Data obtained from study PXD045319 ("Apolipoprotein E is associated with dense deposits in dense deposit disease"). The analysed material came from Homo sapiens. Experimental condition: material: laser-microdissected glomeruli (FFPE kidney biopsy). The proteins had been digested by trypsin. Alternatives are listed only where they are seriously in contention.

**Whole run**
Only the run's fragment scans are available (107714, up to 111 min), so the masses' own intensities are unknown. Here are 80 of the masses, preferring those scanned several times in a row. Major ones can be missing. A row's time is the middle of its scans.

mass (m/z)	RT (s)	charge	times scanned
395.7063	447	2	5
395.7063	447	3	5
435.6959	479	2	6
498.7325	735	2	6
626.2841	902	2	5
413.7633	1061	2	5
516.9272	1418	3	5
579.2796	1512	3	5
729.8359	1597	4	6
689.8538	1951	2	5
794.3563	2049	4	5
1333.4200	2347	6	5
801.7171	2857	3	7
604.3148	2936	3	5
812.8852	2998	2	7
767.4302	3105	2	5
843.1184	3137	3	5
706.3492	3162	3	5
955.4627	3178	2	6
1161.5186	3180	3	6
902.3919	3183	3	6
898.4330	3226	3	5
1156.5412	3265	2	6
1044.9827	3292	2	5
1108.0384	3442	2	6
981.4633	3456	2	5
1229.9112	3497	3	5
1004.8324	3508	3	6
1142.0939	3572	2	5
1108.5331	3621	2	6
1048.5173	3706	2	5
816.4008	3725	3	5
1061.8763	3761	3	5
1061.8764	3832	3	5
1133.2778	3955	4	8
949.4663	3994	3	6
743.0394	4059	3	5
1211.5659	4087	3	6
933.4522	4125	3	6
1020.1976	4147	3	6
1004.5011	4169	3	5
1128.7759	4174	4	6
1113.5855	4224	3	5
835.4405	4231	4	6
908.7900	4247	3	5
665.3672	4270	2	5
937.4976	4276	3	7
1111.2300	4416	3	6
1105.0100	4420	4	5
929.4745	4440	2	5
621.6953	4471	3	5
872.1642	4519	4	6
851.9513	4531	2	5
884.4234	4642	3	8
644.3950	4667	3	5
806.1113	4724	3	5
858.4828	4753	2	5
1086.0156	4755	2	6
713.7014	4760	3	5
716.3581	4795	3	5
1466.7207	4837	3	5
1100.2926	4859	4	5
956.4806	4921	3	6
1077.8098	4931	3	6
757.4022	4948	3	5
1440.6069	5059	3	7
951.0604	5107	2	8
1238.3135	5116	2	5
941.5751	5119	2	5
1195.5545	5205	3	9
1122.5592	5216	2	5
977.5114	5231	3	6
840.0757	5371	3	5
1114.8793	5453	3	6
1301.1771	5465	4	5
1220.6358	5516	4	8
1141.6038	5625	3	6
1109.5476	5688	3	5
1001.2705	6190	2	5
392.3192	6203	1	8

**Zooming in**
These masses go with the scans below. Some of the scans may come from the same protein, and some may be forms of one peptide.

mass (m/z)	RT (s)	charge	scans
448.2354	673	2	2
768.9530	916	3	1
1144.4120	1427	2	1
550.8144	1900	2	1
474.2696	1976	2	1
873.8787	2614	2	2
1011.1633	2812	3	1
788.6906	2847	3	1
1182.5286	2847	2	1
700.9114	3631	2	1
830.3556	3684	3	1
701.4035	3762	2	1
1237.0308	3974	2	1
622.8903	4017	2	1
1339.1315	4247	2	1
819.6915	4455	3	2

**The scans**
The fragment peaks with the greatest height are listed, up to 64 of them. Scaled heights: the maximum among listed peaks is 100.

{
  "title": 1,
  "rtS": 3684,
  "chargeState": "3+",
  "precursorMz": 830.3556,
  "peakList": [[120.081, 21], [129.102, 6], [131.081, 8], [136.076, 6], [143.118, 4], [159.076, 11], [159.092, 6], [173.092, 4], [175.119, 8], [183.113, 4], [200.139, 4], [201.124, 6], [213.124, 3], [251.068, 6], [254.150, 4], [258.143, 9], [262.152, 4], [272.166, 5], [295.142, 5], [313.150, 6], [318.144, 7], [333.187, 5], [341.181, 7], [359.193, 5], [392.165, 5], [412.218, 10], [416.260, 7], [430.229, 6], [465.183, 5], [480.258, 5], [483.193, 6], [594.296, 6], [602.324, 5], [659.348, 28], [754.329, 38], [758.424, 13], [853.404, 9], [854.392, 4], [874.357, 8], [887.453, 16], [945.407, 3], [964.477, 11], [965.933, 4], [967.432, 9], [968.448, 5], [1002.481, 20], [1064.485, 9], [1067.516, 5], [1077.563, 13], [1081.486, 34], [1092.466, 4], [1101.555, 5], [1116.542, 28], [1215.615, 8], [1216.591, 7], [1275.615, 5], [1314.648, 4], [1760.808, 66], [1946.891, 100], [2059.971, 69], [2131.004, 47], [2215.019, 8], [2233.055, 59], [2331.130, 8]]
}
Candidate: FSTM[+15.9949]PFM[+15.9949]FC[+57.0215]NINNVC[+57.0215]NFASR
Confidence: firm
Lower-ranked matches: none
Source protein: Collagen alpha-5(IV) chain (COL4A5, P29400)
Peak labels: 120.081 (Imm-F), 175.119 (y1), 262.152 (y2), 318.144 (b3-H2O), 333.187 (y3), 465.183 (b4-H2O), 480.258 (y4), 483.193 (b4), 594.296 (y5), 754.329 (y6), 853.404 (y7), 874.357 (b7), 967.432 (y8), 1081.486 (y9)

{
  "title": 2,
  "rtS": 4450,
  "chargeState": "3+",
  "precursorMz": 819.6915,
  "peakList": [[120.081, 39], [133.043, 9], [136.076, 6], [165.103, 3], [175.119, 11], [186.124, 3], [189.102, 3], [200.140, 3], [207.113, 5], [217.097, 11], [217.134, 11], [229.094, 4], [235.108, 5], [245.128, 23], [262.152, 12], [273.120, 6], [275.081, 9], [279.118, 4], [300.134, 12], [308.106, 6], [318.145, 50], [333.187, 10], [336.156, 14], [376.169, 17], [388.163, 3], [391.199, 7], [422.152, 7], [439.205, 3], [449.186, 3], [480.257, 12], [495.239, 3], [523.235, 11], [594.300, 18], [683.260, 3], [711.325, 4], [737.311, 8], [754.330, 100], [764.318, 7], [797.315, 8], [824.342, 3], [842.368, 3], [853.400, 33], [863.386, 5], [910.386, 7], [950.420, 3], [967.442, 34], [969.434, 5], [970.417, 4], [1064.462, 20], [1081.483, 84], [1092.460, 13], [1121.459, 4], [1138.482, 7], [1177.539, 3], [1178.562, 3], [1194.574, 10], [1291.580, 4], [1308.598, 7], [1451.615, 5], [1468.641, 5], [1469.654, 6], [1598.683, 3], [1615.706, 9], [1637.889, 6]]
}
Relative to scan 1, this peptide measures about 31.99 Da lighter. The peaks in common include scan 1's y2, y3, y4, y5, y6, y7, y8 and y9.
Candidate: FSTMPFMFC[+57.0215]NINNVC[+57.0215]NFASR
Confidence: firm
Lower-ranked matches: none
Source protein: Collagen alpha-5(IV) chain (COL4A5, P29400)
Peak labels: 120.081 (Imm-F), 133.043 (Imm-C(cam)), 175.119 (y1), 207.113 (a2), 217.097 (b2-H2O), 229.094 (NN internal), 235.108 (b2), 245.128 (y2-NH3), 262.152 (y2), 275.081 (C[+57.0215]N internal), 279.118 (FM internal), 308.106 (FC[+57.0215] internal), 318.145 (b3-H2O), 333.187 (y3), 336.156 (b3), 376.169 (MPF internal), 388.163 (C[+57.0215]NI internal), 422.152 (FC[+57.0215]N internal), 449.186 (b4-H2O), 480.257 (y4), 523.235 (PFMF internal), 594.300 (y5), 711.325 (b6), 737.311 (y6-NH3), 754.330 (y6), 797.315 (PFMFC[+57.0215]N internal), 824.342 (b7-H2O), 853.400 (y7), 950.420 (y8-NH3), 967.442 (y8), 1064.462 (y9-NH3), 1081.483 (y9), 1177.539 (y10-NH3), 1194.574 (y10), 1291.580 (y11-NH3), 1308.598 (y11), 1451.615 (y12-NH3), 1468.641 (y12), 1469.654 (y12 isotope), 1598.683 (y13-NH3), 1615.706 (y13)

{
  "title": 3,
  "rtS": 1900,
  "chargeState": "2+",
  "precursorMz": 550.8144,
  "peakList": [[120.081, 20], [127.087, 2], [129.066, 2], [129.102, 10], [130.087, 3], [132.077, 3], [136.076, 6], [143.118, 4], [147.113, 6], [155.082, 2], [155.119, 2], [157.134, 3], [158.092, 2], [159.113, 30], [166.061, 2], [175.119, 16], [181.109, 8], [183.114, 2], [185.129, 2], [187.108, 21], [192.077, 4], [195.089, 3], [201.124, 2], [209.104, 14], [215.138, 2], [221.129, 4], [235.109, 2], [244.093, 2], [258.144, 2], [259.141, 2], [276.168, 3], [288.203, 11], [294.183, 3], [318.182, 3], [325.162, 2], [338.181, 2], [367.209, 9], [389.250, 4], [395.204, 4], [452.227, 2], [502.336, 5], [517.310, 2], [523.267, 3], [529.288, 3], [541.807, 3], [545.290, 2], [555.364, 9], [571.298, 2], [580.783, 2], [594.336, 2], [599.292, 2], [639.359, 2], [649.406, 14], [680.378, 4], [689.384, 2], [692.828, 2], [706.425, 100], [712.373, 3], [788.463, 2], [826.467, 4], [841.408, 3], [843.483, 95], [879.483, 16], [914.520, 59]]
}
Candidate: SVAHGFLITR
Confidence: firm
Lower-ranked matches: none
Source protein: Collagen alpha-5(IV) chain (COL4A5, P29400)
Peak labels: 120.081 (Imm-F), 158.092 (y1-NH3), 159.113 (a2), 175.119 (y1), 181.109 (AH-CO internal), 187.108 (b2), 195.089 (HG internal), 209.104 (AH internal), 215.138 (IT internal), 258.144 (b3), 259.141 (y2-NH3), 276.168 (y2), 318.182 (GFL internal), 367.209 (a4), 389.250 (y3), 395.204 (b4), 452.227 (b5), 502.336 (y4), 541.807 (parent-H2O 2+), 571.298 (a6), 599.292 (b6), 649.406 (y5), 706.425 (y6), 712.373 (b7), 826.467 (y7-NH3), 843.483 (y7), 914.520 (y8)

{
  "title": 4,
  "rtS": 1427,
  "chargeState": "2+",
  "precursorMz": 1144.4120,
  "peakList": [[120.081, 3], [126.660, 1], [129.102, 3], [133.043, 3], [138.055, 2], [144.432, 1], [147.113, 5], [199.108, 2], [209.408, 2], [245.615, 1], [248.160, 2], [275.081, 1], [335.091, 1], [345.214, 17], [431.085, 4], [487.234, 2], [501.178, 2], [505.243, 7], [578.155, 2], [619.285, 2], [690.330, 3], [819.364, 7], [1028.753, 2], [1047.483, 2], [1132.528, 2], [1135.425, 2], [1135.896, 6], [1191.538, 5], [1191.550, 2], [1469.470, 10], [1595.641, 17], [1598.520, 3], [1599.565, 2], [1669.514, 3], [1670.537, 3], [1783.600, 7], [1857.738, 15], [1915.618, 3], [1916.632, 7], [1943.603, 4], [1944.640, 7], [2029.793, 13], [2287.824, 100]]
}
Candidate: C[+39.9949]DGDFDC[+57.0215]EDRTDEANC[+57.0215]PTK
Confidence: fair
Lower-ranked matches: none
Source protein: Basement membrane-specific heparan sulfate proteoglycan core protein (HSPG2, P98160), if the peptide is right
Peak labels: 120.081 (Imm-F), 129.102 (y1-H2O), 133.043 (Imm-C(cam)), 147.113 (y1), 199.108 (PT internal), 248.160 (y2), 275.081 (NC[+57.0215] internal), 345.214 (y3), 431.085 (b4), 487.234 (y4-H2O), 505.243 (y4), 578.155 (b5), 619.285 (y5), 690.330 (y6), 819.364 (y7), 1135.425 (parent-H2O 2+), 1135.896 (parent-NH3 2+), 1191.538 (y10), 1469.470 (b12), 1595.641 (y13), 1598.520 (b13), 1669.514 (b14), 1783.600 (b15), 1857.738 (y15), 1915.618 (a16), 1943.603 (b16), 2029.793 (y17), 2287.824 (parent)

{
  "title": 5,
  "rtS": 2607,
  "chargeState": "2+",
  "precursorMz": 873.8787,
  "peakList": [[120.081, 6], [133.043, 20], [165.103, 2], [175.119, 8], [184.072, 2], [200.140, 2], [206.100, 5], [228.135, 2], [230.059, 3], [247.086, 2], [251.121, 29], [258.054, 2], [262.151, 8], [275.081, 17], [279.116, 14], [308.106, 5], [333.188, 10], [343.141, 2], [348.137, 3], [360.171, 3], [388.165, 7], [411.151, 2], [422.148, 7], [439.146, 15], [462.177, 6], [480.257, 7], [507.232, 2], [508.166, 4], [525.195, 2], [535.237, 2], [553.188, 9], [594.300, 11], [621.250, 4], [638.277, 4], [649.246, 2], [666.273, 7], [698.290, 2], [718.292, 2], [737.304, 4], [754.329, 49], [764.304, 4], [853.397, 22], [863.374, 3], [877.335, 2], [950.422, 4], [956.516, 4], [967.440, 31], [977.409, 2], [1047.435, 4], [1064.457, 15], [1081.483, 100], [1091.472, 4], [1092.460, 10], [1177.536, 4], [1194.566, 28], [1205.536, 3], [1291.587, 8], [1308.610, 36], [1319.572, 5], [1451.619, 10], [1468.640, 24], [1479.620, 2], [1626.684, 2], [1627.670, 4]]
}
Relative to scan 2, the neutral mass is about 710.31 Da lighter. The peaks in common include scan 2's y5, y6, y7, y8, y9, y10, y11 and y12.
Candidate: MFC[+57.0215]NINNVC[+57.0215]NFASR
Confidence: firm
Lower-ranked matches: none
Source protein: Collagen alpha-5(IV) chain (COL4A5, P29400)
Peak labels: 120.081 (Imm-F), 133.043 (Imm-C(cam)), 175.119 (y1), 200.140 (NI-CO internal), 228.135 (NI internal), 247.086 (C[+57.0215]N-CO internal), 251.121 (a2), 262.151 (y2), 275.081 (C[+57.0215]N internal), 279.116 (b2), 308.106 (FC[+57.0215] internal), 333.188 (y3), 388.165 (C[+57.0215]NI internal), 411.151 (a3), 422.148 (FC[+57.0215]N internal), 439.146 (b3), 480.257 (y4), 525.195 (a4), 535.237 (FC[+57.0215]NI internal), 553.188 (b4), 594.300 (y5), 638.277 (a5), 649.246 (b5-NH3), 666.273 (b5), 737.304 (y6-NH3), 754.329 (y6), 853.397 (y7), 877.335 (b7-NH3), 950.422 (y8-NH3), 967.440 (y8), 1064.457 (y9-NH3), 1081.483 (y9), 1177.536 (y10-NH3), 1194.566 (y10), 1291.587 (y11-NH3), 1308.610 (y11), 1451.619 (y12-NH3), 1468.640 (y12)

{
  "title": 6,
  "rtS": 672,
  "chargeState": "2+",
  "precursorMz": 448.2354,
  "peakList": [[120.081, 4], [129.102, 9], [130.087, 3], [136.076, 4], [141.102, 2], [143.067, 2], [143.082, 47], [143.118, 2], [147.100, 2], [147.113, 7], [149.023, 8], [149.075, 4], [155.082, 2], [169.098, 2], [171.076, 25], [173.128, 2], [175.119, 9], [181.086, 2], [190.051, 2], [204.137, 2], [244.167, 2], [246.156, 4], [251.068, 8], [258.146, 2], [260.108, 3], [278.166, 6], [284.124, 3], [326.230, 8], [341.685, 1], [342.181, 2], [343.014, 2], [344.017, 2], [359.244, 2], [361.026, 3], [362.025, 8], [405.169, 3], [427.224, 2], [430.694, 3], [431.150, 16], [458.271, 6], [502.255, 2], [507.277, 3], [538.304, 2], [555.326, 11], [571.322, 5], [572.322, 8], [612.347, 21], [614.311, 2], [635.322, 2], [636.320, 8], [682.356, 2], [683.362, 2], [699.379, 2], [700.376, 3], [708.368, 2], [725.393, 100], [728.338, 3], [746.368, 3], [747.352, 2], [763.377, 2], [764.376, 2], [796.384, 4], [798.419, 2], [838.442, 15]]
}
Candidate: GP[+15.9949]P[+15.9949]GPP[+15.9949]GIR
Confidence: speculative
Lower-ranked matches: GP[+15.9949]P[+15.9949]GPP[+15.9949]GLR - speculative
These differ only by I and L, which have the same mass.
Source protein: Collagen alpha-5(IV) chain (COL4A5, P29400) (or a close relative), if the peptide is right
Peak labels under the best match: 143.082 (a2), 155.082 (GP internal), 171.076 (b2), 175.119 (y1), 278.166 (y5 2+), 284.124 (b3), 458.271 (y4), 538.304 (y5-NH3), 555.326 (y5), 612.347 (y6), 708.368 (y7-NH3), 725.393 (y7), 838.442 (y8)

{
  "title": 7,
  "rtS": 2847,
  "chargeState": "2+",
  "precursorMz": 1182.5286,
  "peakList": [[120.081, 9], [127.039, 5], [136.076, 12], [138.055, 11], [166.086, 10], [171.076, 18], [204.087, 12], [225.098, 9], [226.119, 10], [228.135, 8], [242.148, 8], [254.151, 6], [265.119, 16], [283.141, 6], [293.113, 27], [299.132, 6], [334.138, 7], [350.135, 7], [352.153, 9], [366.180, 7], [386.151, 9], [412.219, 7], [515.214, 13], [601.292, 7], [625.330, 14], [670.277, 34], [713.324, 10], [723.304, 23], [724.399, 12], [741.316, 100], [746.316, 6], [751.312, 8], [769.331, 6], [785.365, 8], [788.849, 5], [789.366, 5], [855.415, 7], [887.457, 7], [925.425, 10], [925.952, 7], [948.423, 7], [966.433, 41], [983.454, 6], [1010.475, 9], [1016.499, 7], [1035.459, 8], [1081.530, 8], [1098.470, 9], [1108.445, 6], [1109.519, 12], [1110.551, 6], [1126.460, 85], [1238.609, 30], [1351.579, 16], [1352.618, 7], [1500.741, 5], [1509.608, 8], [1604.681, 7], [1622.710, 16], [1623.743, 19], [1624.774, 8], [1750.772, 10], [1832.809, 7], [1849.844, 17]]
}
Candidate: HSQTTDAPQC[+57.0215]PQGTLQVYEGF
Confidence: firm
Lower-ranked matches: none
Source protein: Collagen alpha-5(IV) chain (COL4A5, P29400)
Peak labels: 120.081 (Imm-F), 136.076 (Imm-Y), 166.086 (y1), 225.098 (b2), 226.119 (PQ internal), 228.135 (QV internal), 242.148 (LQ internal), 265.119 (YE-CO internal), 283.141 (PQG internal), 293.113 (YE internal), 334.138 (y3-H2O), 350.135 (YEG internal), 352.153 (y3), 386.151 (PQC[+57.0215] internal), 515.214 (y4), 625.330 (PQGTLQ internal), 670.277 (b6), 713.324 (a7), 723.304 (b7-H2O), 741.316 (b7), 746.316 (b14-H2O 2+), 855.415 (y7), 925.425 (b17 2+), 948.423 (b9-H2O), 966.433 (b9), 1098.470 (a10), 1108.445 (b10-H2O), 1126.460 (b10), 1238.609 (y11), 1351.579 (b12), 1604.681 (b15-H2O), 1622.710 (b15), 1623.743 (y14), 1750.772 (b16), 1832.809 (b17-NH3), 1849.844 (b17)

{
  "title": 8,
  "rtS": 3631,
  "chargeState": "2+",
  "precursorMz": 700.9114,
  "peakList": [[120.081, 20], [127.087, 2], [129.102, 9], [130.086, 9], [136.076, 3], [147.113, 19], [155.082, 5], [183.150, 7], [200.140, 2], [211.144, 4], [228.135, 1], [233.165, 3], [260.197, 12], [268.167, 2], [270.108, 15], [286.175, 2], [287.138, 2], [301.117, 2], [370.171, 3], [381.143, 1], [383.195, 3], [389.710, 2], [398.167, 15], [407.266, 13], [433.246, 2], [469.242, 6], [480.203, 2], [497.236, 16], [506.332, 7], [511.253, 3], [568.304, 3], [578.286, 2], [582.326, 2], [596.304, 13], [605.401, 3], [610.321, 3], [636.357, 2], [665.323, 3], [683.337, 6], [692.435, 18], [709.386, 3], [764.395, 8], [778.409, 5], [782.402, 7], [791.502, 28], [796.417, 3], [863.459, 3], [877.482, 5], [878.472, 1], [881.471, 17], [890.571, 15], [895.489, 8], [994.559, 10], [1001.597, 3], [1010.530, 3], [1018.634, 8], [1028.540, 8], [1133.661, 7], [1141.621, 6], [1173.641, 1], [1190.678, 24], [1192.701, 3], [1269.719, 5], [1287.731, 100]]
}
Candidate: IPGDQVVSVVFIK
Confidence: firm
Lower-ranked matches: none
Source protein: Basement membrane-specific heparan sulfate proteoglycan core protein (HSPG2, P98160)
Peak labels: 120.081 (Imm-F), 127.087 (PG-CO internal), 129.102 (y1-H2O), 130.086 (y1-NH3), 147.113 (y1), 155.082 (PG internal), 183.150 (a2), 200.140 (QV-CO internal), 211.144 (b2), 228.135 (QV internal), 260.197 (y2), 268.167 (b3), 270.108 (PGD internal), 286.175 (VVS internal), 301.117 (GDQ internal), 383.195 (b4), 398.167 (PGDQ internal), 407.266 (y3), 433.246 (SVVF internal), 497.236 (PGDQV internal), 506.332 (y4), 511.253 (b5), 582.326 (a6), 596.304 (PGDQVV internal), 605.401 (y5), 610.321 (b6), 692.435 (y6), 709.386 (b7), 778.409 (b8-H2O), 791.502 (y7), 796.417 (b8), 877.482 (b9-H2O), 890.571 (y8), 895.489 (b9), 994.559 (b10), 1001.597 (y9-NH3), 1018.634 (y9), 1133.661 (y10), 1141.621 (b11), 1173.641 (y11-NH3), 1190.678 (y11), 1269.719 (y12-H2O), 1287.731 (y12)

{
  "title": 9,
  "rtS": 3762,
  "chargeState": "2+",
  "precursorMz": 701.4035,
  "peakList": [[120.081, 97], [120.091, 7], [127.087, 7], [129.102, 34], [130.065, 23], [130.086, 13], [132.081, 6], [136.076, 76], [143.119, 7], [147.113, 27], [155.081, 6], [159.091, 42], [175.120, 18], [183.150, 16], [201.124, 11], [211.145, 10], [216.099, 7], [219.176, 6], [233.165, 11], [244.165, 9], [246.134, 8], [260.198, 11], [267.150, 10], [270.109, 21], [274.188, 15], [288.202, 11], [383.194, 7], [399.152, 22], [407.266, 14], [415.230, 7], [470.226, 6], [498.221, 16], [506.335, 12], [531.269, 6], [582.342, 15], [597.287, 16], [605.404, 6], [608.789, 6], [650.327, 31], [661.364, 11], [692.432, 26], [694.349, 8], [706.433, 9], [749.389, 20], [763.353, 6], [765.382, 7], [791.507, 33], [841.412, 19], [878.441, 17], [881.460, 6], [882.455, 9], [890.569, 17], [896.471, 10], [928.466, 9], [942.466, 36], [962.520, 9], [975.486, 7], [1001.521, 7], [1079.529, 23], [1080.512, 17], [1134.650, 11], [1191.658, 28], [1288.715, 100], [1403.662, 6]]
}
Compared with scan 8, the neutral mass is about 0.98 Da heavier. Recurring here: scan 8's y1, y2, y3, y4, y5, y6, y7 and y8. Moved by the same mass: that scan's b9 to 896.471, y10 to 1134.650, y11 to 1191.658, y12 to 1288.715.
Candidate: IPGDQ[+0.9840]VVSVVFIK
Confidence: firm
Lower-ranked matches: none
Source protein: Basement membrane-specific heparan sulfate proteoglycan core protein (HSPG2, P98160)
Peak labels: 120.081 (Imm-F), 129.102 (y1-H2O), 130.086 (y1-NH3), 147.113 (y1), 183.150 (a2), 211.145 (b2), 260.198 (y2), 270.109 (PGD internal), 383.194 (b4), 399.152 (PGDQ[+0.9840] internal), 407.266 (y3), 498.221 (PGDQ[+0.9840]V internal), 506.335 (y4), 597.287 (PGDQ[+0.9840]VV internal), 605.404 (y5), 692.432 (y6), 791.507 (y7), 890.569 (y8), 896.471 (b9), 1134.650 (y10), 1191.658 (y11), 1288.715 (y12)

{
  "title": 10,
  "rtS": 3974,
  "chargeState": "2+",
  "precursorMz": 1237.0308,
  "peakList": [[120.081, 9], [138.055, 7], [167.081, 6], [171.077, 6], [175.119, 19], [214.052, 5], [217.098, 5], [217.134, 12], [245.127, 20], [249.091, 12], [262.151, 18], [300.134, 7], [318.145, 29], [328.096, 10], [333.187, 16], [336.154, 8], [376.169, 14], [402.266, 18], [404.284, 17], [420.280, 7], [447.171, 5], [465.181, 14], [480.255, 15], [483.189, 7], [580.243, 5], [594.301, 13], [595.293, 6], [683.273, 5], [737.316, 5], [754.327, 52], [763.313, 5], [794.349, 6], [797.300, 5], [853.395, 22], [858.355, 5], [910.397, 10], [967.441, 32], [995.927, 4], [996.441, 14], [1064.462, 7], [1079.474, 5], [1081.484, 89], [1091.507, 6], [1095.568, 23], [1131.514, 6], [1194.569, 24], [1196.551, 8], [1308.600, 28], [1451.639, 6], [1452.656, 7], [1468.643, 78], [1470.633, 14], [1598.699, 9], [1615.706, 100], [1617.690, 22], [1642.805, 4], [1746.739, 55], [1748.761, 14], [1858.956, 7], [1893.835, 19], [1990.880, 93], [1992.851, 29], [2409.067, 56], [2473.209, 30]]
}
Relative to scan 1, this peptide measures about 16.00 Da lighter. Recurring here: that scan's y2, y3, y4, y5, y6, y7, y8 and y9. Moved by the same mass: scan 1's b7 to 858.355.
Candidate: FSTM[+15.9949]PFMFC[+57.0215]NINNVC[+57.0215]NFASR
Confidence: firm
Lower-ranked matches: none
Source protein: Collagen alpha-5(IV) chain (COL4A5, P29400)
Peak labels: 120.081 (Imm-F), 175.119 (y1), 217.098 (b2-H2O), 245.127 (y2-NH3), 249.091 (TM[+15.9949] internal), 262.151 (y2), 318.145 (b3-H2O), 333.187 (y3), 336.154 (b3), 376.169 (PFM internal), 465.181 (b4-H2O), 480.255 (y4), 483.189 (b4), 580.243 (b5), 594.301 (y5), 737.316 (y6-NH3), 754.327 (y6), 794.349 (b7-CH4SO), 853.395 (y7), 858.355 (b7), 967.441 (y8), 995.927 (y16 2+), 1064.462 (y9-NH3), 1081.484 (y9), 1194.569 (y10), 1308.600 (y11), 1468.643 (y12), 1598.699 (y13-NH3), 1615.706 (y13), 1746.739 (y14), 1893.835 (y15), 1990.880 (y16)

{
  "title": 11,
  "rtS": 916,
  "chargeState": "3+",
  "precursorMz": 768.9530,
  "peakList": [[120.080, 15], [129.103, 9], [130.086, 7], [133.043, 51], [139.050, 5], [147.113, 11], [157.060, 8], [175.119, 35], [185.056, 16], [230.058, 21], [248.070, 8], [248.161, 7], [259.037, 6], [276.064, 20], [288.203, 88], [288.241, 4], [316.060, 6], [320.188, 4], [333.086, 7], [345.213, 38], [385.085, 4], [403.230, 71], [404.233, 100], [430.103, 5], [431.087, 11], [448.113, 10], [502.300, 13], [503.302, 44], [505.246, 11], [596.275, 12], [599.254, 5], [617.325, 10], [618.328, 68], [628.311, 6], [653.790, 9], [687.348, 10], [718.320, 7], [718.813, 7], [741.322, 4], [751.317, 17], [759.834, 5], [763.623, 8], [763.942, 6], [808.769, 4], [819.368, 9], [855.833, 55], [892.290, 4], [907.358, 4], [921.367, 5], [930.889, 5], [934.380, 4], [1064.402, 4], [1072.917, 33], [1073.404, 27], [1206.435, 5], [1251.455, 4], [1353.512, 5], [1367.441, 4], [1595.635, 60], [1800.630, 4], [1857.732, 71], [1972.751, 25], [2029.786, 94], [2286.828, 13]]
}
Candidate: C[+57.0215]DGDFDC[+57.0215]EDRTDEANC[+57.0215]PTK
Confidence: firm
Lower-ranked matches: none
Source protein: Basement membrane-specific heparan sulfate proteoglycan core protein (HSPG2, P98160)
Peak labels: 120.080 (Imm-F), 129.103 (y1-H2O), 130.086 (y1-NH3), 133.043 (a1), 147.113 (y1), 248.070 (a2), 248.161 (y2), 276.064 (b2), 333.086 (b3), 345.213 (y3), 430.103 (b4-H2O), 448.113 (b4), 505.246 (y4), 596.275 (y10 2+), 653.790 (y11 2+), 718.320 (y12 2+), 819.368 (y7), 855.833 (y14 2+), 892.290 (b15-NH3 2+), 934.380 (y8), 1064.402 (y18-NH3 2+), 1072.917 (y18 2+), 1595.635 (y13), 1800.630 (b15), 1857.732 (y15), 1972.751 (y16), 2029.786 (y17)

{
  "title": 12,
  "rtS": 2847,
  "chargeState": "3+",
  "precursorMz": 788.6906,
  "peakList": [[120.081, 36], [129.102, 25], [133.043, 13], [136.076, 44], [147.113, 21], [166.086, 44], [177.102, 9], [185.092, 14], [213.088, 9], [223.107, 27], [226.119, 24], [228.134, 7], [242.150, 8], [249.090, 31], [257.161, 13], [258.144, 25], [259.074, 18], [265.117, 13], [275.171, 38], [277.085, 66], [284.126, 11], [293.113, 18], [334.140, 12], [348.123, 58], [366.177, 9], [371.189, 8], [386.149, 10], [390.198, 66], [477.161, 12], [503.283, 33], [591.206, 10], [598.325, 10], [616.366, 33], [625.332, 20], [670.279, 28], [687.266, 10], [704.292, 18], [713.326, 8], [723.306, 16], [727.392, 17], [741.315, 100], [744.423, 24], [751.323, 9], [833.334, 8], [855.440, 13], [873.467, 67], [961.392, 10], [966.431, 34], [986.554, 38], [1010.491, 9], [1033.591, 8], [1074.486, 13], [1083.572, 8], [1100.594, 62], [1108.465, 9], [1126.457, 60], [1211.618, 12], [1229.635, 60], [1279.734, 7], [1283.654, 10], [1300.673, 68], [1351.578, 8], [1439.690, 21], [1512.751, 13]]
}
The same neutral mass as scan 7, at another charge and at about the same time. Recurring here: scan 7's b6, b7, b9, b10, b12 and y1.
Candidate: HSQTTDAPQC[+57.0215]PQGTLQVYEGF
Confidence: good
Lower-ranked matches: none
Source protein: Collagen alpha-5(IV) chain (COL4A5, P29400)
Peak labels: 120.081 (Imm-F), 133.043 (Imm-C(cam)), 136.076 (Imm-Y), 166.086 (y1), 223.107 (y2), 284.126 (DAP internal), 334.140 (y3-H2O), 386.149 (PQC[+57.0215] internal), 625.332 (PQGTLQ internal), 670.279 (b6), 713.326 (a7), 723.306 (b7-H2O), 741.315 (b7), 966.431 (b9), 1126.457 (b10), 1351.578 (b12)

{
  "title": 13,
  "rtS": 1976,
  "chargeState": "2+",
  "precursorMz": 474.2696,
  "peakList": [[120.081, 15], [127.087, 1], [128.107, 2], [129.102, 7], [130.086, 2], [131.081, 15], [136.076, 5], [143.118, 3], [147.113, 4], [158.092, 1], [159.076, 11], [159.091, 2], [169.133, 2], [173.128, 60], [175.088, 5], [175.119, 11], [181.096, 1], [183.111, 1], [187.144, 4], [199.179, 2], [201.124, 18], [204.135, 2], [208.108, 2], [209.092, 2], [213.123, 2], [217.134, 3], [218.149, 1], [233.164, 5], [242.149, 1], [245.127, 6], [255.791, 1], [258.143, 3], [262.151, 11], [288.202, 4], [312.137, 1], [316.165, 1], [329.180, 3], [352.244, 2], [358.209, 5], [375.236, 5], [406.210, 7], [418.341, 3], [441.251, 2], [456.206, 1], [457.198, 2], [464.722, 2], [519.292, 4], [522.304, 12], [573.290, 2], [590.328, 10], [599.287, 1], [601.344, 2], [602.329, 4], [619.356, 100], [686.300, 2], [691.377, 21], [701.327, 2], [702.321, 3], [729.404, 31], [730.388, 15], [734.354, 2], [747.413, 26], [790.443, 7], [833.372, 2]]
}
Candidate: SIQPFISR
Confidence: firm
Lower-ranked matches: none
Source protein: Collagen alpha-5(IV) chain (COL4A5, P29400)
Peak labels: 120.081 (Imm-F), 158.092 (y1-NH3), 173.128 (a2), 175.119 (y1), 183.111 (b2-H2O), 201.124 (b2), 242.149 (IQ internal), 245.127 (y2-NH3), 262.151 (y2), 329.180 (b3), 358.209 (y3-NH3), 375.236 (y3), 522.304 (y4), 601.344 (y5-H2O), 602.329 (y5-NH3), 619.356 (y5), 729.404 (y6-H2O), 730.388 (y6-NH3), 747.413 (y6)

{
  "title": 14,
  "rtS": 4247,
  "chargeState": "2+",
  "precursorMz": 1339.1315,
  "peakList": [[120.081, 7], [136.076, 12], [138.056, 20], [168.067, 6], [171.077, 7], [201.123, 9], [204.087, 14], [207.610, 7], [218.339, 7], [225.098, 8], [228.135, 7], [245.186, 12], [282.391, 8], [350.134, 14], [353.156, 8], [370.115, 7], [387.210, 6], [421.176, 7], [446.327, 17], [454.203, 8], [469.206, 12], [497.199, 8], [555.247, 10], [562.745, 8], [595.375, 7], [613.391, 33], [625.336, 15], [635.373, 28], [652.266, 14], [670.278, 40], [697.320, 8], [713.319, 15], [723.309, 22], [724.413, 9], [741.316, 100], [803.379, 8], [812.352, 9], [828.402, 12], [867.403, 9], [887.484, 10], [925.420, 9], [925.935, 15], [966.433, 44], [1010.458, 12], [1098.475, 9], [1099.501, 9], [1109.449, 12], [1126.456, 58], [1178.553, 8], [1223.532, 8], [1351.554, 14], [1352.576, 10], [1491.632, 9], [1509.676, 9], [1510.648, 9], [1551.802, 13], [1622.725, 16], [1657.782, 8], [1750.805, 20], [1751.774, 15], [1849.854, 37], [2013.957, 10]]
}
Relative to scan 12, the neutral mass is about 313.20 Da heavier. Recurring here: that scan's b6, b7, b9, b10 and b12.
Candidate: HSQTTDAPQC[+57.0215]PQGTLQVYEGFSLL
Confidence: firm
Lower-ranked matches: none
Source protein: Collagen alpha-5(IV) chain (COL4A5, P29400)
Peak labels: 120.081 (Imm-F), 136.076 (Imm-Y), 201.123 (SL internal), 225.098 (b2), 228.135 (QV internal), 245.186 (y2), 350.134 (YEG internal), 353.156 (b3), 454.203 (b4), 497.199 (YEGF internal), 555.247 (b5), 652.266 (b6-H2O), 670.278 (b6), 713.319 (a7), 723.309 (b7-H2O), 741.316 (b7), 828.402 (y7), 925.420 (b17 2+), 966.433 (b9), 1109.449 (b10-NH3), 1126.456 (b10), 1223.532 (b11), 1351.554 (b12), 1491.632 (b14-H2O), 1551.802 (y14), 1622.725 (b15), 1750.805 (b16), 1849.854 (b17)

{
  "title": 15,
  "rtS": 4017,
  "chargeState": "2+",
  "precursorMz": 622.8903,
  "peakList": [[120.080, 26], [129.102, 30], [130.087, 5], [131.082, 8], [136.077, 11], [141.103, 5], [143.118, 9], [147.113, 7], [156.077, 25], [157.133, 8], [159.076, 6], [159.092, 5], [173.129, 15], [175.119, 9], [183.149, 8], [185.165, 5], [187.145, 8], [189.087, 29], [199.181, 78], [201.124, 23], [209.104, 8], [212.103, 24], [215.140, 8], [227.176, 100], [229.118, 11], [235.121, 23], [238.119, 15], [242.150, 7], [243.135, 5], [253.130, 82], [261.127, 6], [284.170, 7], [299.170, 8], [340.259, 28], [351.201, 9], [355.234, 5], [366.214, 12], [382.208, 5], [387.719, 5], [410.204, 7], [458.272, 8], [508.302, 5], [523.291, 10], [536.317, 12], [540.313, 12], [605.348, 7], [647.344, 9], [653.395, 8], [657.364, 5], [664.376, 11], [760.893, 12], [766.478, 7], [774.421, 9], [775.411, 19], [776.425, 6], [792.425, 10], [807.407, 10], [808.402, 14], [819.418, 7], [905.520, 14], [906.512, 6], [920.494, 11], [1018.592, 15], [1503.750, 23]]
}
Candidate: LLLLQQGLLPH
Confidence: firm
Lower-ranked matches: none
Source protein: Tyrosine-protein kinase receptor TYRO3 (TYRO3, Q06418)
Peak labels: 156.077 (y1), 199.181 (a2), 227.176 (b2), 235.121 (y2-H2O), 242.150 (LQ internal), 253.130 (y2), 299.170 (QGL internal), 340.259 (b3), 355.234 (LLQ internal), 366.214 (y3), 536.317 (y5), 647.344 (y6-NH3), 664.376 (y6), 766.478 (b7), 775.411 (y7-NH3), 792.425 (y7), 905.520 (y8), 1018.592 (y9)

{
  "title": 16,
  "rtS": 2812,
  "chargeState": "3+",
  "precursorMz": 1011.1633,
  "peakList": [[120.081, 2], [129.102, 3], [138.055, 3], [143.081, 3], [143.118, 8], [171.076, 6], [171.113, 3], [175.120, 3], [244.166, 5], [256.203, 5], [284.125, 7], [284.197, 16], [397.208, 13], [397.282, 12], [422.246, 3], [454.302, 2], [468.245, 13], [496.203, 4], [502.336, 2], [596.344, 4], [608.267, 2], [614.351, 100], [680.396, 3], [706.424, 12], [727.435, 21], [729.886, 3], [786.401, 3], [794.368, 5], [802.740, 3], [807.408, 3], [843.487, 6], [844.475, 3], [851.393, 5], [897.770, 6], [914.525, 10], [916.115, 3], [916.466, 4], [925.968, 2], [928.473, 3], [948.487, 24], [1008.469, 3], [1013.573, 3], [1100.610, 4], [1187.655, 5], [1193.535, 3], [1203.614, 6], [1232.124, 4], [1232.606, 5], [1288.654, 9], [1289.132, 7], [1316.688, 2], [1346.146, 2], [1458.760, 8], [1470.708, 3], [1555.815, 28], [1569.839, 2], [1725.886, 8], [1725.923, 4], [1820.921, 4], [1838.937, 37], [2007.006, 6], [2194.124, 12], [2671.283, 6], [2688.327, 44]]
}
Against scan 3, the neutral mass is about 1930.85 Da heavier. Shared peaks include scan 3's y1, y4, y6, y7 and y8.
Candidate: GLDGP[+15.9949]P[+15.9949]GPDGLQGP[+15.9949]P[+15.9949]GPP[+15.9949]GTSSVAHGFLITR
Confidence: tentative
Lower-ranked matches: none
Source protein: Collagen alpha-5(IV) chain (COL4A5, P29400), if the peptide is right
Peak labels: 120.081 (Imm-F), 143.081 (GP[+15.9949]-CO internal), 143.118 (a2), 171.076 (GP[+15.9949] internal), 171.113 (b2), 175.120 (y1), 284.125 (GP[+15.9949]P[+15.9949] internal), 422.246 (y7 2+), 496.203 (P[+15.9949]P[+15.9949]GPD internal), 502.336 (y4), 608.267 (b7-H2O), 706.424 (y6), 729.886 (y14 2+), 843.487 (y7), 914.525 (y8), 916.115 (y28 3+), 948.487 (y19 2+), 1008.469 (b11), 1013.573 (y9), 1100.610 (y10), 1187.655 (y11), 1193.535 (b13), 1203.614 (y24 2+), 1232.124 (y25 2+), 1288.654 (y26 2+), 1458.760 (y14), 1555.815 (y15), 1725.886 (y17), 1820.921 (y18-H2O), 1838.937 (y18), 2007.006 (y20-NH3), 2194.124 (y22), 2671.283 (y27-H2O)

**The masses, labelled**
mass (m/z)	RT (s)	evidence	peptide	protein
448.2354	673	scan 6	GP[+15.9949]P[+15.9949]GPP[+15.9949]GIR (only a guess)	COL4A5 (or a close relative), if the peptide is right
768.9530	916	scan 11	C[+57.0215]DGDFDC[+57.0215]EDRTDEANC[+57.0215]PTK	HSPG2
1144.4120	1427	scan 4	C[+39.9949]DGDFDC[+57.0215]EDRTDEANC[+57.0215]PTK (uncertain)	HSPG2, if the peptide is right
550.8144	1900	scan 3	SVAHGFLITR	COL4A5
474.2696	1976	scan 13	SIQPFISR	COL4A5
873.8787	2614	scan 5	MFC[+57.0215]NINNVC[+57.0215]NFASR	COL4A5
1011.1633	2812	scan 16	GLDGP[+15.9949]P[+15.9949]GPDGLQGP[+15.9949]P[+15.9949]GPP[+15.9949]GTSSVAHGFLITR (uncertain)	COL4A5, if the peptide is right
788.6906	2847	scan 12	HSQTTDAPQC[+57.0215]PQGTLQVYEGF	COL4A5
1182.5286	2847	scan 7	HSQTTDAPQC[+57.0215]PQGTLQVYEGF	COL4A5
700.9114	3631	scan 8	IPGDQVVSVVFIK	HSPG2
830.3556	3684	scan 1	FSTM[+15.9949]PFM[+15.9949]FC[+57.0215]NINNVC[+57.0215]NFASR	COL4A5
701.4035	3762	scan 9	IPGDQ[+0.9840]VVSVVFIK	HSPG2
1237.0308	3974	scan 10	FSTM[+15.9949]PFMFC[+57.0215]NINNVC[+57.0215]NFASR	COL4A5
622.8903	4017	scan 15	LLLLQQGLLPH	TYRO3
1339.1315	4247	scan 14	HSQTTDAPQC[+57.0215]PQGTLQVYEGFSLL	COL4A5
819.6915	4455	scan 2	FSTMPFMFC[+57.0215]NINNVC[+57.0215]NFASR	COL4A5

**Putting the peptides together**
- Scans 1, 2, 3, 5, 7, 10, 12, 13 and 14: 6 peptides of Collagen alpha-5(IV) chain (COL4A5, P29400). These scans cover residues 1457-1490, 1513-1532 and 1556-1563 of its 1685 residues. Scans 6 and 16 may belong here too.
- Scans 8, 9 and 11: 2 peptides of Basement membrane-specific heparan sulfate proteoglycan core protein (HSPG2, P98160). These scans cover residues 126-138 and 344-362 of its 4391 residues. Scan 4 may belong here too.